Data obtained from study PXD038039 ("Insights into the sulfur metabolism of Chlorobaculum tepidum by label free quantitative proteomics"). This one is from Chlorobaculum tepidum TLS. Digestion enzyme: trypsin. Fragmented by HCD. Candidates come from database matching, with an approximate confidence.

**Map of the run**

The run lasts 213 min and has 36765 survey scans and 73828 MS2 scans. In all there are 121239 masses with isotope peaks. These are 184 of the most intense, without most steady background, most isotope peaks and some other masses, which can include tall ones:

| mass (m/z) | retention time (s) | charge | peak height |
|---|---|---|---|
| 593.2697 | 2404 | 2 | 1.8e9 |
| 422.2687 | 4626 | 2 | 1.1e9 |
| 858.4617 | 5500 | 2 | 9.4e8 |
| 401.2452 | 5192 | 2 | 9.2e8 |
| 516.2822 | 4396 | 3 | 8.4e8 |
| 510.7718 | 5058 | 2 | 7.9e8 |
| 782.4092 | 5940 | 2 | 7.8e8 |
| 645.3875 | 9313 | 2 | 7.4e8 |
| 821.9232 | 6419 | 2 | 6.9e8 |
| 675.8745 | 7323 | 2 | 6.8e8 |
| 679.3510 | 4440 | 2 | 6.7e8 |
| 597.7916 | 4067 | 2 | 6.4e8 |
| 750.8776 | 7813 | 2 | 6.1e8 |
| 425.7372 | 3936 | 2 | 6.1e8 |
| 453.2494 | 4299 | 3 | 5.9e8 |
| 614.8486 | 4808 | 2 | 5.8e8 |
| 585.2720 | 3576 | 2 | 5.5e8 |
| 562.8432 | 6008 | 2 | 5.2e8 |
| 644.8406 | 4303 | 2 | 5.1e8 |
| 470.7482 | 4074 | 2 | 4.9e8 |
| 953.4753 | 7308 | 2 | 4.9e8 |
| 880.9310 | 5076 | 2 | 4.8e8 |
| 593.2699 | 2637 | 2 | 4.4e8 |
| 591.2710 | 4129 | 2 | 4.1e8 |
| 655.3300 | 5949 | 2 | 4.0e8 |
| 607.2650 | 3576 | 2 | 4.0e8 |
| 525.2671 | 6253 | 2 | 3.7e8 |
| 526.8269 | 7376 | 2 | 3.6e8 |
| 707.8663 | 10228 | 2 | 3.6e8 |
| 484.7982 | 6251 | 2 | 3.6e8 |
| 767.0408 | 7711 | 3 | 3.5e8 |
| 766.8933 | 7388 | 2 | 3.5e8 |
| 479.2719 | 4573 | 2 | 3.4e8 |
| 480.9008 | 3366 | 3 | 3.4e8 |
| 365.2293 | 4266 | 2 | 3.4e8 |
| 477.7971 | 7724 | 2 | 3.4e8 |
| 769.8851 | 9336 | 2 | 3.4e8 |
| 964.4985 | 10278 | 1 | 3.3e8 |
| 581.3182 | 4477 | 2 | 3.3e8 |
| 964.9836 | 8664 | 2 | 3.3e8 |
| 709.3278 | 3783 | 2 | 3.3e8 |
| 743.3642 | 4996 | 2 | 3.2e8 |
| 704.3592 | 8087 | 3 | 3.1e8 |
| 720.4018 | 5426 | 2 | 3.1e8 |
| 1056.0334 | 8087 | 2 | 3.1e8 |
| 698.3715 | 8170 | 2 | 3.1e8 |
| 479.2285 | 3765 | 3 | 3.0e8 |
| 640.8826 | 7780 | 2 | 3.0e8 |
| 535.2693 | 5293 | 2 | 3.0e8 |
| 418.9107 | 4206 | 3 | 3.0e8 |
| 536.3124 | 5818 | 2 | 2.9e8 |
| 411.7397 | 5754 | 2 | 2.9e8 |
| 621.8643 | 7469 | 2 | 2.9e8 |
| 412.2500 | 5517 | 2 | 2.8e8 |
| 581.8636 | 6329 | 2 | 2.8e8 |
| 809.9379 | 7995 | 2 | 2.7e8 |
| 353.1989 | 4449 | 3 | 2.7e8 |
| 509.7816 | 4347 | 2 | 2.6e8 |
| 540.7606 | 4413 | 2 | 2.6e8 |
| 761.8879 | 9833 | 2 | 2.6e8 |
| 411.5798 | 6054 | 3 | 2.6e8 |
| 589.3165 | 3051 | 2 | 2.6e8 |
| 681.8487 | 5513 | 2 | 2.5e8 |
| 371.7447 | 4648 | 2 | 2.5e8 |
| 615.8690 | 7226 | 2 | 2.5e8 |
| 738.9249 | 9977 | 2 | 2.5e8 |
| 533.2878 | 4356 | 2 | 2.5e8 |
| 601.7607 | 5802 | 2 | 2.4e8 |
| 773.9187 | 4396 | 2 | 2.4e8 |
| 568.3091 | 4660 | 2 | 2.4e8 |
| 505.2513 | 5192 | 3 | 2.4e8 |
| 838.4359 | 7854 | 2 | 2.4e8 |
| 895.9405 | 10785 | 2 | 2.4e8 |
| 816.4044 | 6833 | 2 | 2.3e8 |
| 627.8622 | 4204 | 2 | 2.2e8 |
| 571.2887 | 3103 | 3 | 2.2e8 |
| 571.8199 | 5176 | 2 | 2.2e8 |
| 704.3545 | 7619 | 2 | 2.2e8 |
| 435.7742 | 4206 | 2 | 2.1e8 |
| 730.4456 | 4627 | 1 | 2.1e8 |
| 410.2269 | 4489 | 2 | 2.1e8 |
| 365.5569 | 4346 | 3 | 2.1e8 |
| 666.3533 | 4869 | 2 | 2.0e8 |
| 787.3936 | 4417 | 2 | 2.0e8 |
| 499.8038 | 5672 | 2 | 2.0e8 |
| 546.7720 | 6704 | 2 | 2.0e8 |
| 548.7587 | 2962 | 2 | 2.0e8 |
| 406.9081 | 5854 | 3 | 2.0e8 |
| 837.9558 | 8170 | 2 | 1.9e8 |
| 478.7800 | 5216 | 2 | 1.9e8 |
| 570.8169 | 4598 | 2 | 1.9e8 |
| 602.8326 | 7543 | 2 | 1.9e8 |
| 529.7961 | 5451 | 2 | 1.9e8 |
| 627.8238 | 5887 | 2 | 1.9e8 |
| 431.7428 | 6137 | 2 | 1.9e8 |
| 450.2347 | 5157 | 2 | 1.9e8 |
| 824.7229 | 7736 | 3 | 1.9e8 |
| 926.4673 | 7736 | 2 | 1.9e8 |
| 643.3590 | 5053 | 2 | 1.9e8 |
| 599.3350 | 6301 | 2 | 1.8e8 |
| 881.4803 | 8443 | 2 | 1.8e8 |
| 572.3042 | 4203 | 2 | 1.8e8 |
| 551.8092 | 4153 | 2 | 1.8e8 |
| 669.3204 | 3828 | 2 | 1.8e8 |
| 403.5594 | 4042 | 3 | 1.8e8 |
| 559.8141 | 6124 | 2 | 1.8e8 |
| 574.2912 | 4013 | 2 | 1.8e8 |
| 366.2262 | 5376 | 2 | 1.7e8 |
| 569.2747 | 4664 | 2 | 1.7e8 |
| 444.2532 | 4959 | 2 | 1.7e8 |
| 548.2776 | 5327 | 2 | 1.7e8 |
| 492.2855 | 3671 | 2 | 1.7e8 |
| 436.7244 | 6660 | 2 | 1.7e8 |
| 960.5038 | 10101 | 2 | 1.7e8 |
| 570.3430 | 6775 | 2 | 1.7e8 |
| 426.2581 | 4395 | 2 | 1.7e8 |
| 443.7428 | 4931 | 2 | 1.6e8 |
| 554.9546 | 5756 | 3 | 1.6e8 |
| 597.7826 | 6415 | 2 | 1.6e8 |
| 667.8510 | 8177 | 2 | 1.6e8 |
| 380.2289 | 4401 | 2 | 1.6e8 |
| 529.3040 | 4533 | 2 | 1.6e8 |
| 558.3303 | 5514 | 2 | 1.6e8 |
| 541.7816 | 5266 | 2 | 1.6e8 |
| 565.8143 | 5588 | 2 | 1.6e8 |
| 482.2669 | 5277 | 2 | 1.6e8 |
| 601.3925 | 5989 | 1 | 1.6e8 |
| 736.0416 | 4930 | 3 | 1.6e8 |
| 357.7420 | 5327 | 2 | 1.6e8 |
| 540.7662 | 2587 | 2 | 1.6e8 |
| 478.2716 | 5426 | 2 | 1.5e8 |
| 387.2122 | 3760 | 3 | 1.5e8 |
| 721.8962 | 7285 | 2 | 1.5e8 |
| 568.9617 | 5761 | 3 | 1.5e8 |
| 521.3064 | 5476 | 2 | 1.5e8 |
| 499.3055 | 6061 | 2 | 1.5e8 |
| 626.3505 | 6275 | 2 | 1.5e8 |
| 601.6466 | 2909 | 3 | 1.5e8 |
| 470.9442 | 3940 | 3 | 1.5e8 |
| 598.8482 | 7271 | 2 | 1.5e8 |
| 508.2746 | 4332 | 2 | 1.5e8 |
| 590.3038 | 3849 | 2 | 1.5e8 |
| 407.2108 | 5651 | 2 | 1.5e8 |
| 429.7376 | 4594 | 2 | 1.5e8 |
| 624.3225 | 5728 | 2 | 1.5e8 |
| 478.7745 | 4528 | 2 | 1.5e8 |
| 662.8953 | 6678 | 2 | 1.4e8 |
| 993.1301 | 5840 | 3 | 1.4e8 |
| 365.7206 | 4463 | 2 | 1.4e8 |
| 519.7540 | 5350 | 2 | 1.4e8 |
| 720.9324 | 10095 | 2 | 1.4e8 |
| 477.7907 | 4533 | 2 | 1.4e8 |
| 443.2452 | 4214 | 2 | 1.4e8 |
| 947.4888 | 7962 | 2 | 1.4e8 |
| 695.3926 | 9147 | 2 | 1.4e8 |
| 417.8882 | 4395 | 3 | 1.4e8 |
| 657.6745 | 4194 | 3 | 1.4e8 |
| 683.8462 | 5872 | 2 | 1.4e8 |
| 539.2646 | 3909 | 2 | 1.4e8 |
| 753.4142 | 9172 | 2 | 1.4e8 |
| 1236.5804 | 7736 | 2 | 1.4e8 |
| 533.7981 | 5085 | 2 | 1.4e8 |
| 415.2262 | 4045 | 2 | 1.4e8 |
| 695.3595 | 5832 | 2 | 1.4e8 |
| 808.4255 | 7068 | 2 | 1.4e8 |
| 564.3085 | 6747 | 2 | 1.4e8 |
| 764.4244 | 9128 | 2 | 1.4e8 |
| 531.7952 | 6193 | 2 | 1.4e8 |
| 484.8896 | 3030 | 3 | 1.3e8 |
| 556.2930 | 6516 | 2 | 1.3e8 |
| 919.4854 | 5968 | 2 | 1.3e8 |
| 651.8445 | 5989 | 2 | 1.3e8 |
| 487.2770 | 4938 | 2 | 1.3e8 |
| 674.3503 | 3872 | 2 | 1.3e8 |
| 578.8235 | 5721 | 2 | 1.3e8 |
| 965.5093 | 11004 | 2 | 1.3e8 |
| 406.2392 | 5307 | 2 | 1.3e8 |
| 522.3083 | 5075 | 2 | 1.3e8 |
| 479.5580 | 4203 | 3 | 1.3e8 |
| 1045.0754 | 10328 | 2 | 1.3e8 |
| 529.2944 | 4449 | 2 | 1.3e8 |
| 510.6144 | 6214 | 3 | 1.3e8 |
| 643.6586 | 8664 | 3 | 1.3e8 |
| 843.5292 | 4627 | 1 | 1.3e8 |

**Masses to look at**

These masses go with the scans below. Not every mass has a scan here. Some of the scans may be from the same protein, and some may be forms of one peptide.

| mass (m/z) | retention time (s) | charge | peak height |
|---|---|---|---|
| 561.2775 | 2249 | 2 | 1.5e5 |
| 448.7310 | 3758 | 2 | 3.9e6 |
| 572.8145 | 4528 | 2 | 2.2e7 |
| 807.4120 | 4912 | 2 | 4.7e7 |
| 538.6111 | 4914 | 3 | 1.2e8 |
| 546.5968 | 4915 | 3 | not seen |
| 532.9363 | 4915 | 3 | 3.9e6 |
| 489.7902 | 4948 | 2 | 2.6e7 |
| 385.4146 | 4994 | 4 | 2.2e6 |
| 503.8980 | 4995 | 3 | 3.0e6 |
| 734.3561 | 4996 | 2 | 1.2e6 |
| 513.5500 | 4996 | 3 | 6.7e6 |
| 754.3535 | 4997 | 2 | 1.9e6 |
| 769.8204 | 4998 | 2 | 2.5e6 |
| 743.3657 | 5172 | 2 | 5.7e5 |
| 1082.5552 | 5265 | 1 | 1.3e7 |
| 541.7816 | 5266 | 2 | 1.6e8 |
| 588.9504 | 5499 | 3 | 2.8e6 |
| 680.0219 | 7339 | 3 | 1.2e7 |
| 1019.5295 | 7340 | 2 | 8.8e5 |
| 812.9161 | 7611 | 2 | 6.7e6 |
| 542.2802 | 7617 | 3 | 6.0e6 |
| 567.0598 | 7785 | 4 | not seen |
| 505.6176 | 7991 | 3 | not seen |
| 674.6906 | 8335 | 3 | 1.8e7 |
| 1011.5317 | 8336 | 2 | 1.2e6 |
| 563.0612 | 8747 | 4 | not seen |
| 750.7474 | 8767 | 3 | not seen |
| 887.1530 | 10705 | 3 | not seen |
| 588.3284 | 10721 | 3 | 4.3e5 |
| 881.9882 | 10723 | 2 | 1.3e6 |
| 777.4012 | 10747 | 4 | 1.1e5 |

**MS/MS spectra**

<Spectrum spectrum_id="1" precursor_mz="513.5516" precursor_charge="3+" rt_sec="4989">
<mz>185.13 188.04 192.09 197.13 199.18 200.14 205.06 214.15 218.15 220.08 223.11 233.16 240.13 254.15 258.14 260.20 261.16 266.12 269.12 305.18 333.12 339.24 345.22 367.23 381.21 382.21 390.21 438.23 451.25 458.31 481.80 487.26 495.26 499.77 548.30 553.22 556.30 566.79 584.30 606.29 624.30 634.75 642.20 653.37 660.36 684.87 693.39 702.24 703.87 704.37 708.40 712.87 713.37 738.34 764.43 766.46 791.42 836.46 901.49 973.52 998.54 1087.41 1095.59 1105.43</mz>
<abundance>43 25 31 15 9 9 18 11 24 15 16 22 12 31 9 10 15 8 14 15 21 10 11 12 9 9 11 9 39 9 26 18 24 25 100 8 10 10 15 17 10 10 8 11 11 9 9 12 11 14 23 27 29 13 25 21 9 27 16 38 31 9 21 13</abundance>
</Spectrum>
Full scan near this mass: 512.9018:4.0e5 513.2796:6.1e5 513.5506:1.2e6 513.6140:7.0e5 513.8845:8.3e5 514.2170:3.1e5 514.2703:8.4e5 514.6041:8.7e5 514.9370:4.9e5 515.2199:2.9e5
Possible sequences: {"LASYDVVNEGGYAK with an iron(III) ion in place of three protons (+52.911 Da); the site is not settled": "probable, 90%"}
Peak identities: 185.13 b2, 254.15 b3-H2O, 218.15 y2, 495.26 y5, 606.29 y6-H2O, 738.34 y7, 624.30 y6, 381.21 y3, 438.23 y4, 200.14 y2-H2O

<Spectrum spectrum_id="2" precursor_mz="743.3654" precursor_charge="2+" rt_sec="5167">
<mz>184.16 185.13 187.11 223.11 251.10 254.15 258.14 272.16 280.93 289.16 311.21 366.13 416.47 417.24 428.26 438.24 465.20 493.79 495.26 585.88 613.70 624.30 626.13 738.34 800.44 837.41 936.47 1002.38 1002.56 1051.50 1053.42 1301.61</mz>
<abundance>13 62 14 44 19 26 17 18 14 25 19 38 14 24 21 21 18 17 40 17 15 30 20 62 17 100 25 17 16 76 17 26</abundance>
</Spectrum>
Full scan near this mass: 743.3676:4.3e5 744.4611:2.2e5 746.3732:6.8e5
Against scan 1, the neutral mass is about 52.92 Da lighter. Shared peaks include scan 1's b2, y4, y5, y6 and y7.
Possible sequences: {"LASYDVVNEGGYAK": "confident, 99%"}
Peak identities: 837.41 y8, 1051.50 y10, 738.34 y7, 185.13 b2, 223.11 int SY-CO, 495.26 y5, 366.13 int SYD, 624.30 y6, 254.15 b3-H2O, 1301.61 y12, 936.47 y9, 438.24 y4, 251.10 int SY, 465.20 int SYDV, 272.16 b3

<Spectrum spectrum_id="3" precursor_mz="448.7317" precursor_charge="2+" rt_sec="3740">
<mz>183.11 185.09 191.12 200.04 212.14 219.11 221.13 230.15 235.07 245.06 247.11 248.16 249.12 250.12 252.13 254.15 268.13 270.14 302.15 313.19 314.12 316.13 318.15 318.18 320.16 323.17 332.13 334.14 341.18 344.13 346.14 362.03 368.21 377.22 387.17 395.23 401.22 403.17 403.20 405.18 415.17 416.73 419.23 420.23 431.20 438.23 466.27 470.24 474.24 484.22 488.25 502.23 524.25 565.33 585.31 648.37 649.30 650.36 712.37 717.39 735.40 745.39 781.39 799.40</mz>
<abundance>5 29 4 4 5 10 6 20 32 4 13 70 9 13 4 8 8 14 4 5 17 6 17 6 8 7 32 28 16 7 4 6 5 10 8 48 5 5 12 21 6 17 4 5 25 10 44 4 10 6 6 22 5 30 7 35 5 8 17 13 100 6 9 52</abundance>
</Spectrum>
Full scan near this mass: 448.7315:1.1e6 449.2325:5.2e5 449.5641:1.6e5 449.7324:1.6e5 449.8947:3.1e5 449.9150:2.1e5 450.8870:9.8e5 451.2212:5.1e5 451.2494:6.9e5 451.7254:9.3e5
Possible sequences: {"PSM[Oxidation]VAFTK": "confident, 99%"}
Peak identities: 735.40 y7-CH4SO, 248.16 y2, 799.40 y7, 395.23 y3, 466.27 y4, 648.37 y6-CH4SO, 332.13 b3, 235.07 int SM[Oxidation], 565.33 y5, 185.09 b2, 334.14 int SM[Oxidation]V, 431.20 b4, 502.23 b5, 405.18 int SM[Oxidation]VA, 230.15 y2-H2O, 318.15 int M[Oxidation]VA, 314.12 b3-H2O, 712.37 y6, 416.73 parent-CH4SO(2+), 247.11 int M[Oxidation]V, 403.20 a4, 219.11 int AF, 474.24 a5, 377.22 y3-H2O, 438.23 b5-CH4SO, 781.39 y7-H2O, 249.12 int FT, 320.16 int AFT, 268.13 b3-CH4SO, 585.31 b6-CH4SO, 221.13 int FT-CO, 316.13 int SM[Oxidation]V-H2O, 318.18 int VAF, 484.22 b5-H2O, 649.30 b6, 191.12 int AF-CO, 419.23 int VAFT, 302.15 int AFT-H2O

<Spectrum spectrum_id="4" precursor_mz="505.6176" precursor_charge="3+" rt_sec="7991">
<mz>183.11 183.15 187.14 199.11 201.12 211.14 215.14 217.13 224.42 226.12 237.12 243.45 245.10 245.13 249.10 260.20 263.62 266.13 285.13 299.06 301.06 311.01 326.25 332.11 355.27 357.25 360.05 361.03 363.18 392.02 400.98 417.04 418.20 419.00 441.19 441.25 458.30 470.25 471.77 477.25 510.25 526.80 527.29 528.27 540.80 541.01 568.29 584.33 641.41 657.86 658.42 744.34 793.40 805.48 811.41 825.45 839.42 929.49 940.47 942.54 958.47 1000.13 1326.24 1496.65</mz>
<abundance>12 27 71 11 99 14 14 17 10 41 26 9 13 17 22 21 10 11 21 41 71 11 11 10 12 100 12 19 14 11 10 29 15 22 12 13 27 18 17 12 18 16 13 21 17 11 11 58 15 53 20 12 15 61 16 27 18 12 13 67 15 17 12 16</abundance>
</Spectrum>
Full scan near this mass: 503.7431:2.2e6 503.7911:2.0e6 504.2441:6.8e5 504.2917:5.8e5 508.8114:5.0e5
Possible sequences: {"TVFPQHFSITPLK": "confident, 99%"}
Peak identities: 357.25 y3, 201.12 b2, 942.54 y8, 805.48 y7, 584.33 y10(2+), 657.86 y11(2+), 458.30 y4, 260.20 y2, 658.42 y6, 839.42 b7-H2O, 510.25 int FPQH, 471.77 y8(2+), 526.80 y9-H2O(2+), 363.18 int PQH, 527.29 y9-NH3(2+), 183.11 b2-H2O

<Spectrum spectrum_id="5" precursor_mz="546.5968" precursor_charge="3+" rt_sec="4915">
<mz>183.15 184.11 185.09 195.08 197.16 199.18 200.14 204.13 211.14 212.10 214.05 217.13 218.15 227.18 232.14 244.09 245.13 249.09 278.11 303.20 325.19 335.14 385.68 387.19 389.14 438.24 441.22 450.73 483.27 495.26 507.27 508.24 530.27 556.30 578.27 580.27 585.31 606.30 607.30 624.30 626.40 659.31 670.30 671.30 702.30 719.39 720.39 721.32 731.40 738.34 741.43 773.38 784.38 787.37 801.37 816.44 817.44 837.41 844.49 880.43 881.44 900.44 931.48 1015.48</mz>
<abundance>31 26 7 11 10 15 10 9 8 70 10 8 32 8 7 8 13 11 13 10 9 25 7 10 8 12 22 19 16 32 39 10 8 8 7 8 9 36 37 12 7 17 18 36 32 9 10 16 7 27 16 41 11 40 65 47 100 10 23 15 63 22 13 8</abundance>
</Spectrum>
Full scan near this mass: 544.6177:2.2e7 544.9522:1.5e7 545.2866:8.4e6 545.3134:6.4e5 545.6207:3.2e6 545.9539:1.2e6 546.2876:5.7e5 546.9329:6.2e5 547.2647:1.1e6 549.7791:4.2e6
Compared with scan 2, the neutral mass is about 152.05 Da heavier. Shared peaks include that scan's y4, y5, y6, y7 and y8.
Possible sequences: {"KLASYDVVNEGGYAK + an aluminium ion in place of three protons (+23.958 Da) (site open)": "probable, 90%"}
Peak identities: 801.37 b7, 773.38 a7, 606.30 y6-H2O, 495.26 y5, 218.15 y2, 702.30 b6, 738.34 y7, 900.44 b8, 450.73 b8(2+), 721.32 y7-NH3, 278.11 int GGY, 624.30 y6, 438.24 y4, 837.41 y8, 200.14 y2-H2O, 244.09 int EGG

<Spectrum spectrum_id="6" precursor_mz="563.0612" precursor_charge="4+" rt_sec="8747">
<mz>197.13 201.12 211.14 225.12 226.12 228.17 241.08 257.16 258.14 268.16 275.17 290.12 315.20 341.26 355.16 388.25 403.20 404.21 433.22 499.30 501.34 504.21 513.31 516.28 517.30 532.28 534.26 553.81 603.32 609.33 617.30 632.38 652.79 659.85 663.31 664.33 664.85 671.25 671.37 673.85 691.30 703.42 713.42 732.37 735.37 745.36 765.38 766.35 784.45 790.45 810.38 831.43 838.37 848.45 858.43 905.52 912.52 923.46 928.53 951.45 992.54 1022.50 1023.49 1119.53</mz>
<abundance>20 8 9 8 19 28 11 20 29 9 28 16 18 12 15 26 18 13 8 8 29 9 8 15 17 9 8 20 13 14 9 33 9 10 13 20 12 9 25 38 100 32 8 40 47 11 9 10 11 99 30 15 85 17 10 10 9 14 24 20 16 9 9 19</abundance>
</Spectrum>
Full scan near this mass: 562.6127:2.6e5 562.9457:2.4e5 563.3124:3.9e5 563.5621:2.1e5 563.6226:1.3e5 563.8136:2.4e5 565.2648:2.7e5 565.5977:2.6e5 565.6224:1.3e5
Possible sequences: {"VKIGDKTYSPQEISAMILQK": "confident, 99%"}
Peak identities: 790.45 y7, 673.85 b12(2+), 632.38 y5, 703.42 y6, 501.34 y4, 258.14 y2-NH3, 275.17 y2, 228.17 b2, 388.25 y3, 257.16 y2-H2O, 403.20 int ISAM, 992.54 b9, 290.12 int SAM, 355.16 int PQE, 609.33 b11(2+), 664.85 b12-H2O(2+), 341.26 b3, 211.14 b2-NH3, 513.31 b5
Probably co-isolated: RFEEEFLAM[Oxidation]LEQK (3+), giving 404.21 y3, 433.22 b3, 517.30 y4, 664.33 y5, 691.30 b5, 735.37 y6, 838.37 b6, 848.45 y7, 951.45 b7, 1022.50 b8

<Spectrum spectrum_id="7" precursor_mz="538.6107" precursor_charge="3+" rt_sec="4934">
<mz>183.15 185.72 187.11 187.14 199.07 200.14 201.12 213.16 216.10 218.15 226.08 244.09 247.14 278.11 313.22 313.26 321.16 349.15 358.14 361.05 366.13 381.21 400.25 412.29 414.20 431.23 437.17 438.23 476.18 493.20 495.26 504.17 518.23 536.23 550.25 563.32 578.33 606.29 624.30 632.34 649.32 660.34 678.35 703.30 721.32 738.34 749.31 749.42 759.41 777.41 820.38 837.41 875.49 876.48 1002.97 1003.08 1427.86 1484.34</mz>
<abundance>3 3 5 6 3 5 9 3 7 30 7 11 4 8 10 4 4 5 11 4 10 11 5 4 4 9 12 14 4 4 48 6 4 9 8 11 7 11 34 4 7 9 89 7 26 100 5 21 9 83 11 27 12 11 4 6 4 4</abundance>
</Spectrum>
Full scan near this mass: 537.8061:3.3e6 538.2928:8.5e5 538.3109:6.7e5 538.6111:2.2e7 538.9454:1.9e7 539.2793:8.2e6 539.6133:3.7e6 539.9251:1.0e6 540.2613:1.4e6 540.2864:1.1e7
Compared with scan 5, the neutral mass is about 23.96 Da lighter. Recurring here: scan 5's y2, y4, y5, y6, y7 and y8. Shifted by that mass: scan 5's b6 to 678.35, b7 to 777.41, b8 to 876.48.
Possible sequences: {"KLASYDVVNEGGYAK": "confident, 99%"}
Peak identities: 738.34 y7, 678.35 b6, 777.41 b7, 495.26 y5, 624.30 y6, 218.15 y2, 837.41 y8, 721.32 y7-NH3, 749.42 a7, 438.23 y4, 437.17 int ASYD, 244.09 int NE, 563.32 b5, 606.29 y6-H2O, 820.38 y8-NH3, 381.21 y3, 876.48 b8, 358.14 int NEGG, 366.13 int SYD, 313.22 b3, 201.12 y2-NH3, 660.34 b6-H2O, 759.41 b7-H2O, 278.11 int GGY, 226.08 int NE-H2O, 216.10 int NE-CO, 200.14 y2-H2O, 349.15 int GGYA, 400.25 b4

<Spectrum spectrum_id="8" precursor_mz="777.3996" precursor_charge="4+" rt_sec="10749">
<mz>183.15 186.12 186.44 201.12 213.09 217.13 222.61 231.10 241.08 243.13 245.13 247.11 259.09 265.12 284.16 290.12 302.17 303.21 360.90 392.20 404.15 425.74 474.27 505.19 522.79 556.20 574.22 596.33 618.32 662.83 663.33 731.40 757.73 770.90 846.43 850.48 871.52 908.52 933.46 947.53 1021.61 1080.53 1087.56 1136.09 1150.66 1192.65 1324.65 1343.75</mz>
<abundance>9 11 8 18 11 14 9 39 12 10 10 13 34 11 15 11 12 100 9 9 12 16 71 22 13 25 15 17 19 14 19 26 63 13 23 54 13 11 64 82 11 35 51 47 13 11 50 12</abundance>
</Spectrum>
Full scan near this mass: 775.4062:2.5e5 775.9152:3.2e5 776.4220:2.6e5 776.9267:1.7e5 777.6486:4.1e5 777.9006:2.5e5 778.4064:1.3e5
Possible sequences: {"EEYTSLLPPSLRPALDPFFSDLEADKR": "probable, 90%"}
Peak identities: 303.21 y2, 933.46 b8, 757.73 y20(3+), 1087.56 b19(2+), 1324.65 y11, 1136.09 y20(2+), 231.10 a2, 1080.53 y9, 259.09 b2, 731.40 y6, 846.43 y7, 505.19 b4-H2O, 618.32 y5, 663.33 y11(2+) M+1, 201.12 int SL, 284.16 int TSL-H2O, 662.83 y11(2+), 217.13 int PF-CO, 247.11 int YT-H2O, 241.08 b2-H2O, 404.15 b3-H2O, 302.17 int TSL, 213.09 int DP, 265.12 int YT, 243.13 int LE, 245.13 int PF, 392.20 int PFF

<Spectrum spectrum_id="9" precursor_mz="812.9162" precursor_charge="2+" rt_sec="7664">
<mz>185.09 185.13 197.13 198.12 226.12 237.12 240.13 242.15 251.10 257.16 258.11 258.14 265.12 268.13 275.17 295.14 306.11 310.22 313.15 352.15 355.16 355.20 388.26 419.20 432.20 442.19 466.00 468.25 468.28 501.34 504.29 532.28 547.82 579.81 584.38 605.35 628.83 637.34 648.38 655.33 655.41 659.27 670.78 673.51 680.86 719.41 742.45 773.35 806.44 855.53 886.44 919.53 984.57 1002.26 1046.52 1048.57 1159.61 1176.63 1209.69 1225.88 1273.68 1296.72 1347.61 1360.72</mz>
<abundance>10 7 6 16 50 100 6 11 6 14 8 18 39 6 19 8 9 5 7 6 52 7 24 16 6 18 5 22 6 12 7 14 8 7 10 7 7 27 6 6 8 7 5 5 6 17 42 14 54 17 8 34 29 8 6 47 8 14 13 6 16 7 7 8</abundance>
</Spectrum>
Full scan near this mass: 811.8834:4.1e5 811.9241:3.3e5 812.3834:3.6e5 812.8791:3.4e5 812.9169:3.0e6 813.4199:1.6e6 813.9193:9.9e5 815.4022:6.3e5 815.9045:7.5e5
Compared with scan 6, this peptide measures about 624.40 Da lighter. The peaks in common include scan 6's y2, y3 and y4.
Possible sequences: {"TYSPQEISAM[Oxidation]ILQK": "confident, 99%"}
Peak identities: 237.12 a2, 806.44 y7, 355.16 int PQE, 226.12 int PQ, 1048.57 y9, 742.45 y7-CH4SO, 265.12 b2, 919.53 y8, 984.57 y9-CH4SO, 637.34 y11(2+), 388.26 y3, 468.25 int PQEI, 275.17 y2, 258.14 y2-NH3, 442.19 int SPQE, 855.53 y8-CH4SO, 719.41 y6, 1273.68 y11, 419.20 int ISAM[Oxidation], 198.12 int PQ-CO, 1176.63 y10, 257.16 y2-H2O, 1209.69 y11-CH4SO, 501.34 y4, 242.15 int LQ, 185.09 int SP, 584.38 y5-CH4SO, 306.11 int SAM[Oxidation], 258.11 int QE, 295.14 int SPQ-H2O, 655.41 y6-CH4SO, 1360.72 y12, 1296.72 y12-CH4SO, 628.83 y11-NH3(2+), 313.15 int SPQ, 579.81 y10-H2O(2+), 605.35 y11-CH4SO(2+), 251.10 int YS, 680.86 y12(2+), 648.38 y5, 352.15 b3

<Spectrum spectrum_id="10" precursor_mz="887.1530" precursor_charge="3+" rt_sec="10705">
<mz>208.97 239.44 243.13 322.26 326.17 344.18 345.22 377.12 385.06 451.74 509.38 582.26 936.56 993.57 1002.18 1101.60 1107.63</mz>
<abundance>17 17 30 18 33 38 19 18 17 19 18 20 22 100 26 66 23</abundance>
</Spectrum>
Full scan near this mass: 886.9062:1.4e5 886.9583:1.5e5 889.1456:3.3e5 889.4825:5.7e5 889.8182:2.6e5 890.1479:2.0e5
Possible sequences: {"LETIPADRGGISEAAAIGGLLTTLYR as its M+1 isotope": "possible, 60%", "something unlisted": "possible, 40%"}
Peak identities: 993.57 y9, 1101.60 y22(2+), 344.18 b3, 326.17 b3-H2O, 243.13 b2, 936.56 y8

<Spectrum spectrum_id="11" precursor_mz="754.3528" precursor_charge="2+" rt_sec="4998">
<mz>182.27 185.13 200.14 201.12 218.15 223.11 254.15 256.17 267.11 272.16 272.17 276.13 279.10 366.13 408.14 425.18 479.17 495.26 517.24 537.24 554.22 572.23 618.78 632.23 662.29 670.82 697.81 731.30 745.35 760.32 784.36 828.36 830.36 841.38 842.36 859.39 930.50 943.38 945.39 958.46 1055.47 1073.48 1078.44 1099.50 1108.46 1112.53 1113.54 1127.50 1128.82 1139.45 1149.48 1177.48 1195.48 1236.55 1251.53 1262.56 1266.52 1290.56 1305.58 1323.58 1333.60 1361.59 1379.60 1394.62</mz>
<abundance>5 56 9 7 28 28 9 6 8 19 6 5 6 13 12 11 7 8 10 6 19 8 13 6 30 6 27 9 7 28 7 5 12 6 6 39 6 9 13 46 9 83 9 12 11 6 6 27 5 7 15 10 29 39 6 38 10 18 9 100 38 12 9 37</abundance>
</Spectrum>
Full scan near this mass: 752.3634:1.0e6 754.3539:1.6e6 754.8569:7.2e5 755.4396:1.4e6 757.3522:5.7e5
Relative to scan 2, the neutral mass is about 21.97 Da heavier. Shared peaks include scan 2's b2, b3 and y5. Shifted by that mass: that scan's y7 to 760.32, y8 to 859.39, y9 to 958.46, y10 to 1073.48, y12 to 1323.58.
Possible sequences: {"LASYDVVNEGGYAK with a sodium ion in place of a proton (+21.982 Da); the site is not settled": "probable, 90%"}
Peak identities: 1323.58 y12, 1073.48 y10, 185.13 b2, 958.46 y9, 1236.55 y11, 859.39 y8, 1262.56 a12, 1333.60 a13, 1394.62 y13, 662.29 y12(2+), 760.32 y7, 218.15 y2, 1127.50 b11, 697.81 y13(2+), 272.16 b3, 1290.56 b12, 366.13 int SYD, 618.78 y11(2+), 1099.50 a11, 1361.59 b13, 1305.58 y12-H2O, 254.15 b3-H2O, 200.14 y2-H2O, 1055.47 y10-H2O, 495.26 y5, 745.35 parent-H2O(2+), 201.12 y2-NH3, 279.10 int YD, 841.38 y8-H2O, 537.24 y10(2+), 842.36 y8-NH3

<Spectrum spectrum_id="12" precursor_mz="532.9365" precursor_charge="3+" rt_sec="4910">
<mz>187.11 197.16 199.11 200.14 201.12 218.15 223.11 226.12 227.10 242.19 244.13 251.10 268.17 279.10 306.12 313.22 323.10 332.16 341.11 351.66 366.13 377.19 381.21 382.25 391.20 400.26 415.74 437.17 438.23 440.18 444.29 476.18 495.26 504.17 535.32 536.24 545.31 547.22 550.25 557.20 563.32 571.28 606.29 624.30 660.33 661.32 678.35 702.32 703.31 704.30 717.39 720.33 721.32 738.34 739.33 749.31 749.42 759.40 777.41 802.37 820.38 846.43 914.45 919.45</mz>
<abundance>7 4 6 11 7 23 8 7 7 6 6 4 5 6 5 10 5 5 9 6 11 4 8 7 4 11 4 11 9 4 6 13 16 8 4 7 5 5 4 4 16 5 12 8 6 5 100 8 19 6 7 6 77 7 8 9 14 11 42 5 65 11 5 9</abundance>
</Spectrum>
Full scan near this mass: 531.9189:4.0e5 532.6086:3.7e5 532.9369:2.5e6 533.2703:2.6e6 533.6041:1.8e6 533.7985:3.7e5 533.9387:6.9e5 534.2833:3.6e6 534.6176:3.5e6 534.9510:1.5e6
Against scan 7, the neutral mass is about 17.02 Da lighter. The peaks in common include scan 7's b5, b6, b7, y2, y3, y4, y5 and y6. Moved by the same mass: scan 7's y7 to 721.32, y8 to 820.38.
Possible sequences: {"KLASYDVVN[Ammonia-loss]EGGYAK": "likely, 75%", "something unlisted": "unlikely, 25%"}
Peak identities: 678.35 b6, 721.32 y7, 820.38 y8, 777.41 b7, 218.15 y2, 703.31 y7-H2O, 495.26 y5, 563.32 b5, 749.42 a7, 606.29 y6-H2O, 437.17 int ASYD, 400.26 b4, 366.13 int SYD, 200.14 y2-H2O, 759.40 b7-H2O, 313.22 b3, 438.23 y4, 919.45 y9, 341.11 int N[Ammonia-loss]EGG, 223.11 int SY-CO, 381.21 y3, 624.30 y6, 201.12 y2-NH3, 382.25 b4-H2O, 660.33 b6-H2O, 279.10 int YD, 242.19 b2, 545.31 b5-H2O, 802.37 y8-H2O, 661.32 b6-NH3, 571.28 b11-H2O(2+), 251.10 int SY, 535.32 a5

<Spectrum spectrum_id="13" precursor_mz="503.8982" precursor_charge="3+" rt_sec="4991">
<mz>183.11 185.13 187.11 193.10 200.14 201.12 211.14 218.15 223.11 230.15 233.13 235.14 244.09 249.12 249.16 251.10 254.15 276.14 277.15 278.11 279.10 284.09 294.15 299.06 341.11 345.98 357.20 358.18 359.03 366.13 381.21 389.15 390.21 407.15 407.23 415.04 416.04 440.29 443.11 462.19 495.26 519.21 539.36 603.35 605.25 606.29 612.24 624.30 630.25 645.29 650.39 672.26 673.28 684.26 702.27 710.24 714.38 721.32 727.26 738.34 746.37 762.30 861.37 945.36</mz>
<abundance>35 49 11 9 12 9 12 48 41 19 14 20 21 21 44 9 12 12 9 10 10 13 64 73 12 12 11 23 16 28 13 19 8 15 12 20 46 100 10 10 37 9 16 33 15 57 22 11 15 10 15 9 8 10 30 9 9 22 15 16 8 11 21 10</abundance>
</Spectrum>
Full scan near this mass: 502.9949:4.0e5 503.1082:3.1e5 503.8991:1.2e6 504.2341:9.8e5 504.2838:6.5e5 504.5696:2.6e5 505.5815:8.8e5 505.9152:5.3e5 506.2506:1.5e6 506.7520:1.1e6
Possible sequences: {"LASYDVVNEGGYAK, carrying an aluminium ion in place of three protons (+23.958 Da) at an undetermined site": "possible, 40%", "something unlisted": "possible, 60%"}
Peak identities: 185.13 b2, 218.15 y2, 495.26 y5, 861.37 y8, 630.25 y6-H2O, 381.21 y3, 200.14 y2-H2O, 254.15 b3-H2O, 762.30 y7, 201.12 y2-NH3

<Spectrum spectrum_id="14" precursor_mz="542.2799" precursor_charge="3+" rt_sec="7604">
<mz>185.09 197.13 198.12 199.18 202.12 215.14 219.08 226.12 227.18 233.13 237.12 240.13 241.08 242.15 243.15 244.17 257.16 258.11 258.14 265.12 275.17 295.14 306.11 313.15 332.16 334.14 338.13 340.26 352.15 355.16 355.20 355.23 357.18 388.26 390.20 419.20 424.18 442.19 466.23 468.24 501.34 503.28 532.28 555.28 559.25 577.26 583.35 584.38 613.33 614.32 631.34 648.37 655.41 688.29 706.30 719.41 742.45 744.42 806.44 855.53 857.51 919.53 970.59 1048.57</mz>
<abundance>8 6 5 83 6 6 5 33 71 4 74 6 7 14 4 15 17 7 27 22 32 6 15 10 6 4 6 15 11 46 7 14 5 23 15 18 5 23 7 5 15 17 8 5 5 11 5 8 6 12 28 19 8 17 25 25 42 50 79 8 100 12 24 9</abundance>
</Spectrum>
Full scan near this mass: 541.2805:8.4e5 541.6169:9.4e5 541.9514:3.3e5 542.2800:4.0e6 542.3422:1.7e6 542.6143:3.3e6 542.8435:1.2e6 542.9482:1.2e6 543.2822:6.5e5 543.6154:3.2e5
Same neutral mass as scan 9, in a different charge state. The peaks in common include scan 9's y2, y3, y4, y5, y6, y7, y8 and y9.
Possible sequences: {"TYSPQEISAM[Oxidation]ILQK": "confident, 99%"}
Peak identities: 806.44 y7, 237.12 a2, 355.16 int PQE, 742.45 y7-CH4SO, 275.17 y2, 258.14 y2-NH3, 706.30 b6, 719.41 y6, 388.26 y3, 442.19 int SPQE, 265.12 b2, 648.37 y5, 419.20 int ISAM[Oxidation], 688.29 b6-H2O, 257.16 y2-H2O, 501.34 y4, 306.11 int SAM[Oxidation], 355.23 int ILQ, 919.53 y8, 352.15 b3, 577.26 b5, 313.15 int SPQ, 1048.57 y9, 655.41 y6-CH4SO, 584.38 y5-CH4SO, 855.53 y8-CH4SO, 332.16 int AM[Oxidation]I, 295.14 int SPQ-H2O, 559.25 b5-H2O, 468.24 int PQEI, 555.28 int PQEIS, 334.14 b3-H2O

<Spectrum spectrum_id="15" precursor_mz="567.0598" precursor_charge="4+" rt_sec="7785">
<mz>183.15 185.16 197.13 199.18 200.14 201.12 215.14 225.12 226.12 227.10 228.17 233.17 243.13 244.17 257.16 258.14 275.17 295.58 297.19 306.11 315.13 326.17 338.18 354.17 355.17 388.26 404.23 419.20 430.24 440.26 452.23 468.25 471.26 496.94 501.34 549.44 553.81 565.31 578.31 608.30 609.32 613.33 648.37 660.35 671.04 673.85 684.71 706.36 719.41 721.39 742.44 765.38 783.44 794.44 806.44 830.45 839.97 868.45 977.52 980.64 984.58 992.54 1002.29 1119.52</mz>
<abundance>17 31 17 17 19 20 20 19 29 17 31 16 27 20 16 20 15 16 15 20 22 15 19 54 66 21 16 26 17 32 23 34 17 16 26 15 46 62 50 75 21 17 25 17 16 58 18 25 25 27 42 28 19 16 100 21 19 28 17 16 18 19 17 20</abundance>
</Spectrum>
Relative to scan 6, the neutral mass is about 15.99 Da heavier. The peaks in common include scan 6's b2, b9, b12(2+), y2, y3 and y4. Moved by the same mass: that scan's y5 to 648.37, y6 to 719.41, y7 to 806.44.
Possible sequences: {"VKIGDKTYSPQEISAM[Oxidation]ILQK": "confident, 98%"}
Peak identities: 806.44 y7, 673.85 b12(2+), 742.44 b7, 228.17 b2, 868.45 y15-NH3(2+), 721.39 b13-H2O(2+), 501.34 y4, 419.20 int ISAM[Oxidation], 719.41 y6, 648.37 y5, 388.26 y3, 306.11 int SAM[Oxidation], 258.14 y2-NH3, 992.54 b9, 984.58 y9-CH4SO, 257.16 y2-H2O, 275.17 y2

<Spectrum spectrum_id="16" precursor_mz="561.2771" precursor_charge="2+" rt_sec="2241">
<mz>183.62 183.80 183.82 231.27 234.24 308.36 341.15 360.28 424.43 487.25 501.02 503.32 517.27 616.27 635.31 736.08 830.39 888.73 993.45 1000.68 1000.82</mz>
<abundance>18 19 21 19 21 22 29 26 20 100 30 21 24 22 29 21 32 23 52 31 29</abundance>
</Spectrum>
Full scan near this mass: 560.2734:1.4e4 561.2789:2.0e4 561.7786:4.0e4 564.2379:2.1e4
Possible sequences: {"KYDEVPNEK": "probable, 90%"}
Peak identities: 487.25 y4, 993.45 y8, 830.39 y7, 635.31 b5, 341.15 int PNE

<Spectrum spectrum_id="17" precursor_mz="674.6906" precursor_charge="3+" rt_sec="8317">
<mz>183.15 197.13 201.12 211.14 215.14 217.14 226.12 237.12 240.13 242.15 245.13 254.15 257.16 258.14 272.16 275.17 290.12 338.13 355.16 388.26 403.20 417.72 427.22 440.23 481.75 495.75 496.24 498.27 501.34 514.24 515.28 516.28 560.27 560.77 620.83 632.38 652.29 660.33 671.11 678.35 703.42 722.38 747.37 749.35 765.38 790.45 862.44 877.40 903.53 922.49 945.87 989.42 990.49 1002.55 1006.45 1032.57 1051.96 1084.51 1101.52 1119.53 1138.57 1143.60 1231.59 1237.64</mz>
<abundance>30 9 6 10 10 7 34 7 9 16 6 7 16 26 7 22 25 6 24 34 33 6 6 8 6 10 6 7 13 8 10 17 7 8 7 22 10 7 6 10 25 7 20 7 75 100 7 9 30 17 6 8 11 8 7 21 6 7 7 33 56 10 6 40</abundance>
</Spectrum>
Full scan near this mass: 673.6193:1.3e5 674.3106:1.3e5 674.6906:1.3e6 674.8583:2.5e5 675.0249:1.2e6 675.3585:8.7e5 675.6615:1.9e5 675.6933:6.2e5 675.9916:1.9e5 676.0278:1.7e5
Against scan 6, this peptide measures about 227.17 Da lighter. The peaks in common include scan 6's y2, y3, y4, y5, y6 and y7. Moved by the same mass, divided by the ion's charge: that scan's b9 to 765.38 (b7 here), b11(2+) to 495.75 (b9(2+) here), b12(2+) to 560.27 (b10(2+) here).
Possible sequences: {"IGDKTYSPQEISAMILQK": "confident, 99%"}
Peak identities: 790.45 y7, 765.38 b7, 388.26 y3, 226.12 int PQ, 1119.53 b10, 403.20 int ISAM, 903.53 y8, 258.14 b5(2+), 703.42 y6, 290.12 int SAM, 355.16 int PQE, 275.17 y2, 632.38 y5, 1032.57 y9, 747.37 b7-H2O, 257.16 y2-H2O, 242.15 int LQ, 501.34 y4, 990.49 b9, 515.28 b5, 495.75 b9(2+), 678.35 b6, 1143.60 y10-NH3, 560.77 b10(2+) M+1, 1101.52 b10-H2O, 254.15 int ISA-H2O, 217.14 int MI-CO, 272.16 int ISA, 862.44 b8, 660.33 b12(2+), 560.27 b10(2+), 620.83 y11-NH3(2+), 201.12 int IS, 245.13 int MI

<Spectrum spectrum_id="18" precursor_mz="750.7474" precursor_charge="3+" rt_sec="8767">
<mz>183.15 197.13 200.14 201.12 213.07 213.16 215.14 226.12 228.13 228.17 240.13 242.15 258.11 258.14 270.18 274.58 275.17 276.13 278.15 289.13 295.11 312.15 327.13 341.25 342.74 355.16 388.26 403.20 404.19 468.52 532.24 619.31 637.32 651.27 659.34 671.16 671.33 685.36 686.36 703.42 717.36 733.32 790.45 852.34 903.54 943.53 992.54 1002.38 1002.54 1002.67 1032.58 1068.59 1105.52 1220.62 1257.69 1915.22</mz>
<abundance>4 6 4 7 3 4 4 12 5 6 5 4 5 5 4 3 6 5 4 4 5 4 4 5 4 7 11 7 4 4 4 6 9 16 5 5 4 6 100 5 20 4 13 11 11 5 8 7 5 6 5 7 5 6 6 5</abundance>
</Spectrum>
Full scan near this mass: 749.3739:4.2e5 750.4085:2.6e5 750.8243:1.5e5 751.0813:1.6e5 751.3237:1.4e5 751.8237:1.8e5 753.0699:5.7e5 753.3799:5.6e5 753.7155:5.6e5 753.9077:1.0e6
Possible sequences: {"VKIGDKTYSPQEISAMILQK as its M+1 isotope": "probable, 90%"}
Peak identities: 790.45 y7, 388.26 y3, 903.54 y8, 992.54 b9, 275.17 y2, 228.17 b2, 1257.69 y11, 258.14 y2-NH3, 341.25 b3, 703.42 y6, 1002.54 y18-H2O(2+), 1032.58 y9

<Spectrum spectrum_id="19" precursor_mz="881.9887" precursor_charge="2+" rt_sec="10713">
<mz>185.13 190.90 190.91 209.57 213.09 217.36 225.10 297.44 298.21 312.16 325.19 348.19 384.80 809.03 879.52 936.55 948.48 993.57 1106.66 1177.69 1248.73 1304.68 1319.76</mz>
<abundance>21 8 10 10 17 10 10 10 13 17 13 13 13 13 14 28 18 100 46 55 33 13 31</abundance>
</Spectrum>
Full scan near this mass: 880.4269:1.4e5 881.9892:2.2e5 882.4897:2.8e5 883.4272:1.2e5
Possible sequences: {"GGISEAAAIGGLLTTLYR": "probable, 90%"}
Peak identities: 993.57 y9, 1177.69 y11, 1106.66 y10, 1248.73 y12, 1319.76 y13, 936.55 y8, 185.13 int AI, 879.52 y7

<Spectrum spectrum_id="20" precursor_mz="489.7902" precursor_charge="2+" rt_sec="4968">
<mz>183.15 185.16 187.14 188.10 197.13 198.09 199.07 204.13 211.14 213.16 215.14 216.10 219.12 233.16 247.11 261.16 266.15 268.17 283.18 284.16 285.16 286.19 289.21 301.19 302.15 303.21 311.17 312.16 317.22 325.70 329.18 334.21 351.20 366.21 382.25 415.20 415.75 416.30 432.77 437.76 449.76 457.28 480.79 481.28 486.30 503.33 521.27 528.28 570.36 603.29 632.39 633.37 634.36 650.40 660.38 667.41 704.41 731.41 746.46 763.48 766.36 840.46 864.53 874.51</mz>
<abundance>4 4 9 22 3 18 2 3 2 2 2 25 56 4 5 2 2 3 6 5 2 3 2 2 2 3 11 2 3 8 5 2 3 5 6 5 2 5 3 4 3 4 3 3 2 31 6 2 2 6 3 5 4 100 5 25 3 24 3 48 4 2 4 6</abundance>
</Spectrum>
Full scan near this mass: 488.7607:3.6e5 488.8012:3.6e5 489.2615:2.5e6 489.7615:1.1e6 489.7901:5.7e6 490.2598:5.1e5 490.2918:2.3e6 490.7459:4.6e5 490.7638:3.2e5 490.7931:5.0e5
Possible sequences: {"NTIFSIKR": "confident, 99%"}
Peak identities: 650.40 y5, 763.48 y6, 503.33 y4, 216.10 b2, 188.10 a2, 198.09 b2-H2O, 311.17 b3-H2O, 187.14 int TI-CO, 325.70 y5(2+), 382.25 y6(2+), 329.18 b3, 633.37 y5-NH3, 416.30 y3, 864.53 y7, 233.16 int IF-CO, 303.21 y2, 480.79 parent-H2O(2+), 432.77 y7(2+), 481.28 parent-NH3(2+), 286.19 y2-NH3, 632.39 y5-H2O, 197.13 int TI-H2O, 746.46 y6-NH3, 215.14 int TI, 199.07 b2-NH3, 312.16 b3-NH3, 486.30 y4-NH3, 301.19 a3, 261.16 int IF
Probably co-isolated: M[Oxidation]VPLGM[Oxidation]LGK (2+), giving 204.13 y2, 247.11 b2, 317.22 y3, 521.27 y5, 634.36 y6, 731.41 y7

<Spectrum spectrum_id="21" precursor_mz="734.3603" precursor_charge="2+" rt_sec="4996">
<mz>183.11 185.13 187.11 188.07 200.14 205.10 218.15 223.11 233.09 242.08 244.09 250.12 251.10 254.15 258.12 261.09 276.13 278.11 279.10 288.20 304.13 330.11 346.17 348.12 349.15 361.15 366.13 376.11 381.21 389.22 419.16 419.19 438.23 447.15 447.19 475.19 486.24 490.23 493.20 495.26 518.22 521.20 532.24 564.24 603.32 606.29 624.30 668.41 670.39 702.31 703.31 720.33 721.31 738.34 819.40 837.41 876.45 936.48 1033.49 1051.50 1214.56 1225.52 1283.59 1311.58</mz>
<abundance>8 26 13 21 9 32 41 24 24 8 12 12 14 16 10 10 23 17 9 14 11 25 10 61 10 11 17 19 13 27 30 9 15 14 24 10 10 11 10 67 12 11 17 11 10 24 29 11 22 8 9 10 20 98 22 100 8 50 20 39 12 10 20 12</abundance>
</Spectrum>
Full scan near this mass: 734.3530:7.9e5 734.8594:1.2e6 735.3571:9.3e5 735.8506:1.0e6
Against scan 2, this peptide measures about 18.01 Da lighter. The peaks in common include that scan's b2, y4, y5, y6, y7, y8, y9 and y10. Shifted by that mass: that scan's b3 to 254.15, y12 to 1283.59.
Possible sequences: {"LAS[Dehydrated]YDVVNEGGYAK": "probable, 85%", "something unlisted": "unlikely, 15%"}
Peak identities: 837.41 y8, 738.34 y7, 495.26 y5, 348.12 int S[Dehydrated]YD, 936.48 y9, 218.15 y2, 1051.50 y10, 205.10 int S[Dehydrated]Y-CO, 419.16 int AS[Dehydrated]YD, 624.30 y6, 185.13 b2, 330.11 int S[Dehydrated]YD-H2O, 606.29 y6-H2O, 447.19 int S[Dehydrated]YDV, 233.09 int S[Dehydrated]Y, 819.40 y8-H2O, 1283.59 y12, 721.31 y7-NH3, 1033.49 y10-H2O, 278.11 int GGY, 532.24 b5, 254.15 b3, 438.23 y4, 251.10 int YD-CO, 381.21 y3, 244.09 int NE, 1214.56 y11, 304.13 int AS[Dehydrated]Y, 720.33 y7-H2O, 349.15 int GGYA, 279.10 int YD, 200.14 y2-H2O

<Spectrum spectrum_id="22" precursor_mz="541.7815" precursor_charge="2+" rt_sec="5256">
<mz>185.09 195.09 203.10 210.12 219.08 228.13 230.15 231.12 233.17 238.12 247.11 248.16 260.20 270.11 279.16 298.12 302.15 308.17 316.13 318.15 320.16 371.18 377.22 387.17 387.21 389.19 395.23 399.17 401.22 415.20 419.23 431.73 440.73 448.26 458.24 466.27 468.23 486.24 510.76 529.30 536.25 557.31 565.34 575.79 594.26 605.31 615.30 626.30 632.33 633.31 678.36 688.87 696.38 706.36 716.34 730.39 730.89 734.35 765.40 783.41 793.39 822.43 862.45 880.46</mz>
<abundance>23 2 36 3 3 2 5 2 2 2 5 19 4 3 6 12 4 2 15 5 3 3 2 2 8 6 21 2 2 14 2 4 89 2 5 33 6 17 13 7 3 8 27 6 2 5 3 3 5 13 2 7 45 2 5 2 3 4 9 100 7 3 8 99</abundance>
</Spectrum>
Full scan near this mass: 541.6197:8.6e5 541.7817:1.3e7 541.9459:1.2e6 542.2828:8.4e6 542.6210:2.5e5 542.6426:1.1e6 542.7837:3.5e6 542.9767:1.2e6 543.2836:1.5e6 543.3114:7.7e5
Against scan 3, the neutral mass is about 186.10 Da heavier. The peaks in common include that scan's y2, y3, y4 and y5.
Possible sequences: {"TTPSMVAFTK": "confident, 99%"}
Peak identities: 783.41 y7, 880.46 y8, 440.73 y8(2+), 696.38 y6, 203.10 b2, 466.27 y4, 565.34 y5, 185.09 b2-H2O, 395.23 y3, 248.16 y2, 486.24 int PSMVA, 316.13 int PSM, 415.20 int PSMV, 633.31 int PSMVAF, 298.12 int PSM-H2O, 765.40 y7-H2O, 862.45 y8-H2O, 389.19 int SMVA, 230.15 y2-H2O, 318.15 int SMV, 302.15 int MVA, 431.73 y8-H2O(2+), 219.08 int SM, 320.16 int AFT, 448.26 y4-H2O, 377.22 y3-H2O, 419.23 int VAFT, 678.36 y6-H2O, 231.12 int MV

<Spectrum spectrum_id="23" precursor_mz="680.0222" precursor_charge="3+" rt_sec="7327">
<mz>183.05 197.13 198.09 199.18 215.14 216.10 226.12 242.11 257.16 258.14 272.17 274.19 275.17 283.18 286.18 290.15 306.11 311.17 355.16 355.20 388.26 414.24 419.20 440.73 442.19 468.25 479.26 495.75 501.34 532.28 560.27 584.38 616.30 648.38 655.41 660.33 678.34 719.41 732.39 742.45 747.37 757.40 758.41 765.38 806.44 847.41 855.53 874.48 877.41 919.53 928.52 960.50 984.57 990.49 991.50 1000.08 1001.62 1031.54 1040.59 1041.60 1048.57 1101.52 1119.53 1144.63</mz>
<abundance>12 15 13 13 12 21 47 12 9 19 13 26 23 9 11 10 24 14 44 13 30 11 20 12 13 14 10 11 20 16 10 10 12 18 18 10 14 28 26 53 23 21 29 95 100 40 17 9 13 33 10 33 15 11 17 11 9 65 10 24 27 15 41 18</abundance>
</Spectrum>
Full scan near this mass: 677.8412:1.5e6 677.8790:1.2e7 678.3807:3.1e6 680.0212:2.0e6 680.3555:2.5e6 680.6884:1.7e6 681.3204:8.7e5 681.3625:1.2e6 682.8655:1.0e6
Compared with scan 17, the neutral mass is about 15.99 Da heavier. The peaks in common include scan 17's b9, b9(2+), b10, b10(2+), b12(2+), y2, y3 and y4. Shifted by that mass: scan 17's y5 to 648.38, y6 to 719.41, y7 to 806.44, y8 to 919.53, y9 to 1048.57.
Possible sequences: {"IGDKTYSPQEISAM[Oxidation]ILQK": "confident, 99%"}
Peak identities: 806.44 y7, 765.38 b7, 1031.54 y9-NH3, 742.45 y7-CH4SO, 226.12 int PQ, 355.16 int PQE, 1119.53 b10, 919.53 y8, 388.26 y3, 719.41 y6, 1048.57 y9, 306.11 int SAM[Oxidation], 275.17 y2, 747.37 b7-H2O, 501.34 y4, 419.20 int ISAM[Oxidation], 258.14 b5(2+), 648.38 y5, 655.41 y6-CH4SO, 855.53 y8-CH4SO, 1101.52 b10-H2O, 984.57 y9-CH4SO, 678.34 b6, 468.25 int PQEI, 442.19 int SPQE, 990.49 b9, 414.24 b4, 495.75 b9(2+), 660.33 b12(2+), 560.27 b10(2+), 584.38 y5-CH4SO, 257.16 y2-H2O

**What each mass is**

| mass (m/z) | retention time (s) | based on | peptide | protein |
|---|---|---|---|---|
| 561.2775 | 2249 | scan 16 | KYDEVPNEK | dnaK |
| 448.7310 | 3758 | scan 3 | PSM[Oxidation]VAFTK | dnaK |
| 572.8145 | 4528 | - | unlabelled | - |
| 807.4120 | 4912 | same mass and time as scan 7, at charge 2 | KLASYDVVNEGGYAK | dnaK |
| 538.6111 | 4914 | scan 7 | KLASYDVVNEGGYAK | dnaK |
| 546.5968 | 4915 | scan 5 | KLASYDVVNEGGYAK plus an aluminium ion in place of three protons (+23.958 Da), site not determined | dnaK |
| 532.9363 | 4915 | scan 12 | KLASYDVVN[Ammonia-loss]EGGYAK (uncertain) | dnaK, if the peptide is right |
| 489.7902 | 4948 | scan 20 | NTIFSIKR | dnaK |
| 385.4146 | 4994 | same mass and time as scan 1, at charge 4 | LASYDVVNEGGYAK, carrying an iron(III) ion in place of three protons (+52.911 Da) at an undetermined site | dnaK |
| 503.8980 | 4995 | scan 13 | LASYDVVNEGGYAK with an aluminium ion in place of three protons (+23.958 Da); the site is not settled (only a guess) | dnaK, if the peptide is right |
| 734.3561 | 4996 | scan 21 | LAS[Dehydrated]YDVVNEGGYAK | dnaK |
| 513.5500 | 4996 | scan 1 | LASYDVVNEGGYAK and an iron(III) ion in place of three protons (+52.911 Da), position not fixed by the fragments | dnaK |
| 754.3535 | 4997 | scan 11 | LASYDVVNEGGYAK plus a sodium ion in place of a proton (+21.982 Da), site not determined | dnaK |
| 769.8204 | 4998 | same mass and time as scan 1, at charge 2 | LASYDVVNEGGYAK with an iron(III) ion in place of three protons (+52.911 Da) (unlocalised) | dnaK |
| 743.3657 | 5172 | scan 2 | LASYDVVNEGGYAK | dnaK |
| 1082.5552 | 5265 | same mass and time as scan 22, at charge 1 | TTPSMVAFTK | dnaK |
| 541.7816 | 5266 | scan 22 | TTPSMVAFTK | dnaK |
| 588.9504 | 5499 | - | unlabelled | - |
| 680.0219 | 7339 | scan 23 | IGDKTYSPQEISAM[Oxidation]ILQK | dnaK |
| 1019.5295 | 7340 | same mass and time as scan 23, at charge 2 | IGDKTYSPQEISAM[Oxidation]ILQK | dnaK |
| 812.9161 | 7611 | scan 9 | TYSPQEISAM[Oxidation]ILQK | dnaK |
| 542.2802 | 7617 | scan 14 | TYSPQEISAM[Oxidation]ILQK | dnaK |
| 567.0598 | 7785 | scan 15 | VKIGDKTYSPQEISAM[Oxidation]ILQK | dnaK |
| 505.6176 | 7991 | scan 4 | TVFPQHFSITPLK | CHAD domain-containing protein (Q8KE09) |
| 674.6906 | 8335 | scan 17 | IGDKTYSPQEISAMILQK | dnaK |
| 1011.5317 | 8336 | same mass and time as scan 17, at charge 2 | IGDKTYSPQEISAMILQK | dnaK |
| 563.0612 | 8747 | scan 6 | VKIGDKTYSPQEISAMILQK | dnaK |
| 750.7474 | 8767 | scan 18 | VKIGDKTYSPQEISAMILQK as its M+1 isotope | dnaK |
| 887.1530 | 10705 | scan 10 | LETIPADRGGISEAAAIGGLLTTLYR as its M+1 isotope (uncertain) | CHAD domain-containing protein (Q8KE09), if the peptide is right |
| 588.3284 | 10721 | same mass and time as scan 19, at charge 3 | GGISEAAAIGGLLTTLYR | CHAD domain-containing protein (Q8KE09) |
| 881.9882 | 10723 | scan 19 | GGISEAAAIGGLLTTLYR | CHAD domain-containing protein (Q8KE09) |
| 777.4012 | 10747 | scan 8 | EEYTSLLPPSLRPALDPFFSDLEADKR | CHAD domain-containing protein (Q8KE09) |

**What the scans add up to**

- Scans 1, 2, 3, 5, 6, 7, 9, 11, 14, 15, 16, 17, 18, 20, 21, 22 and 23: 9 peptides of Chaperone protein DnaK (dnaK, Q8KEP3). These scans cover residues 35-44, 64-71 and 76-119 of its 633 residues. Scans 12 and 13 may belong here too.
- Scans 4, 8 and 19: 3 peptides of CHAD domain-containing protein (CT0884, Q8KE09). These scans cover residues 152-164, 306-332 and 472-489 of its 522 residues. Scan 10 may belong here too.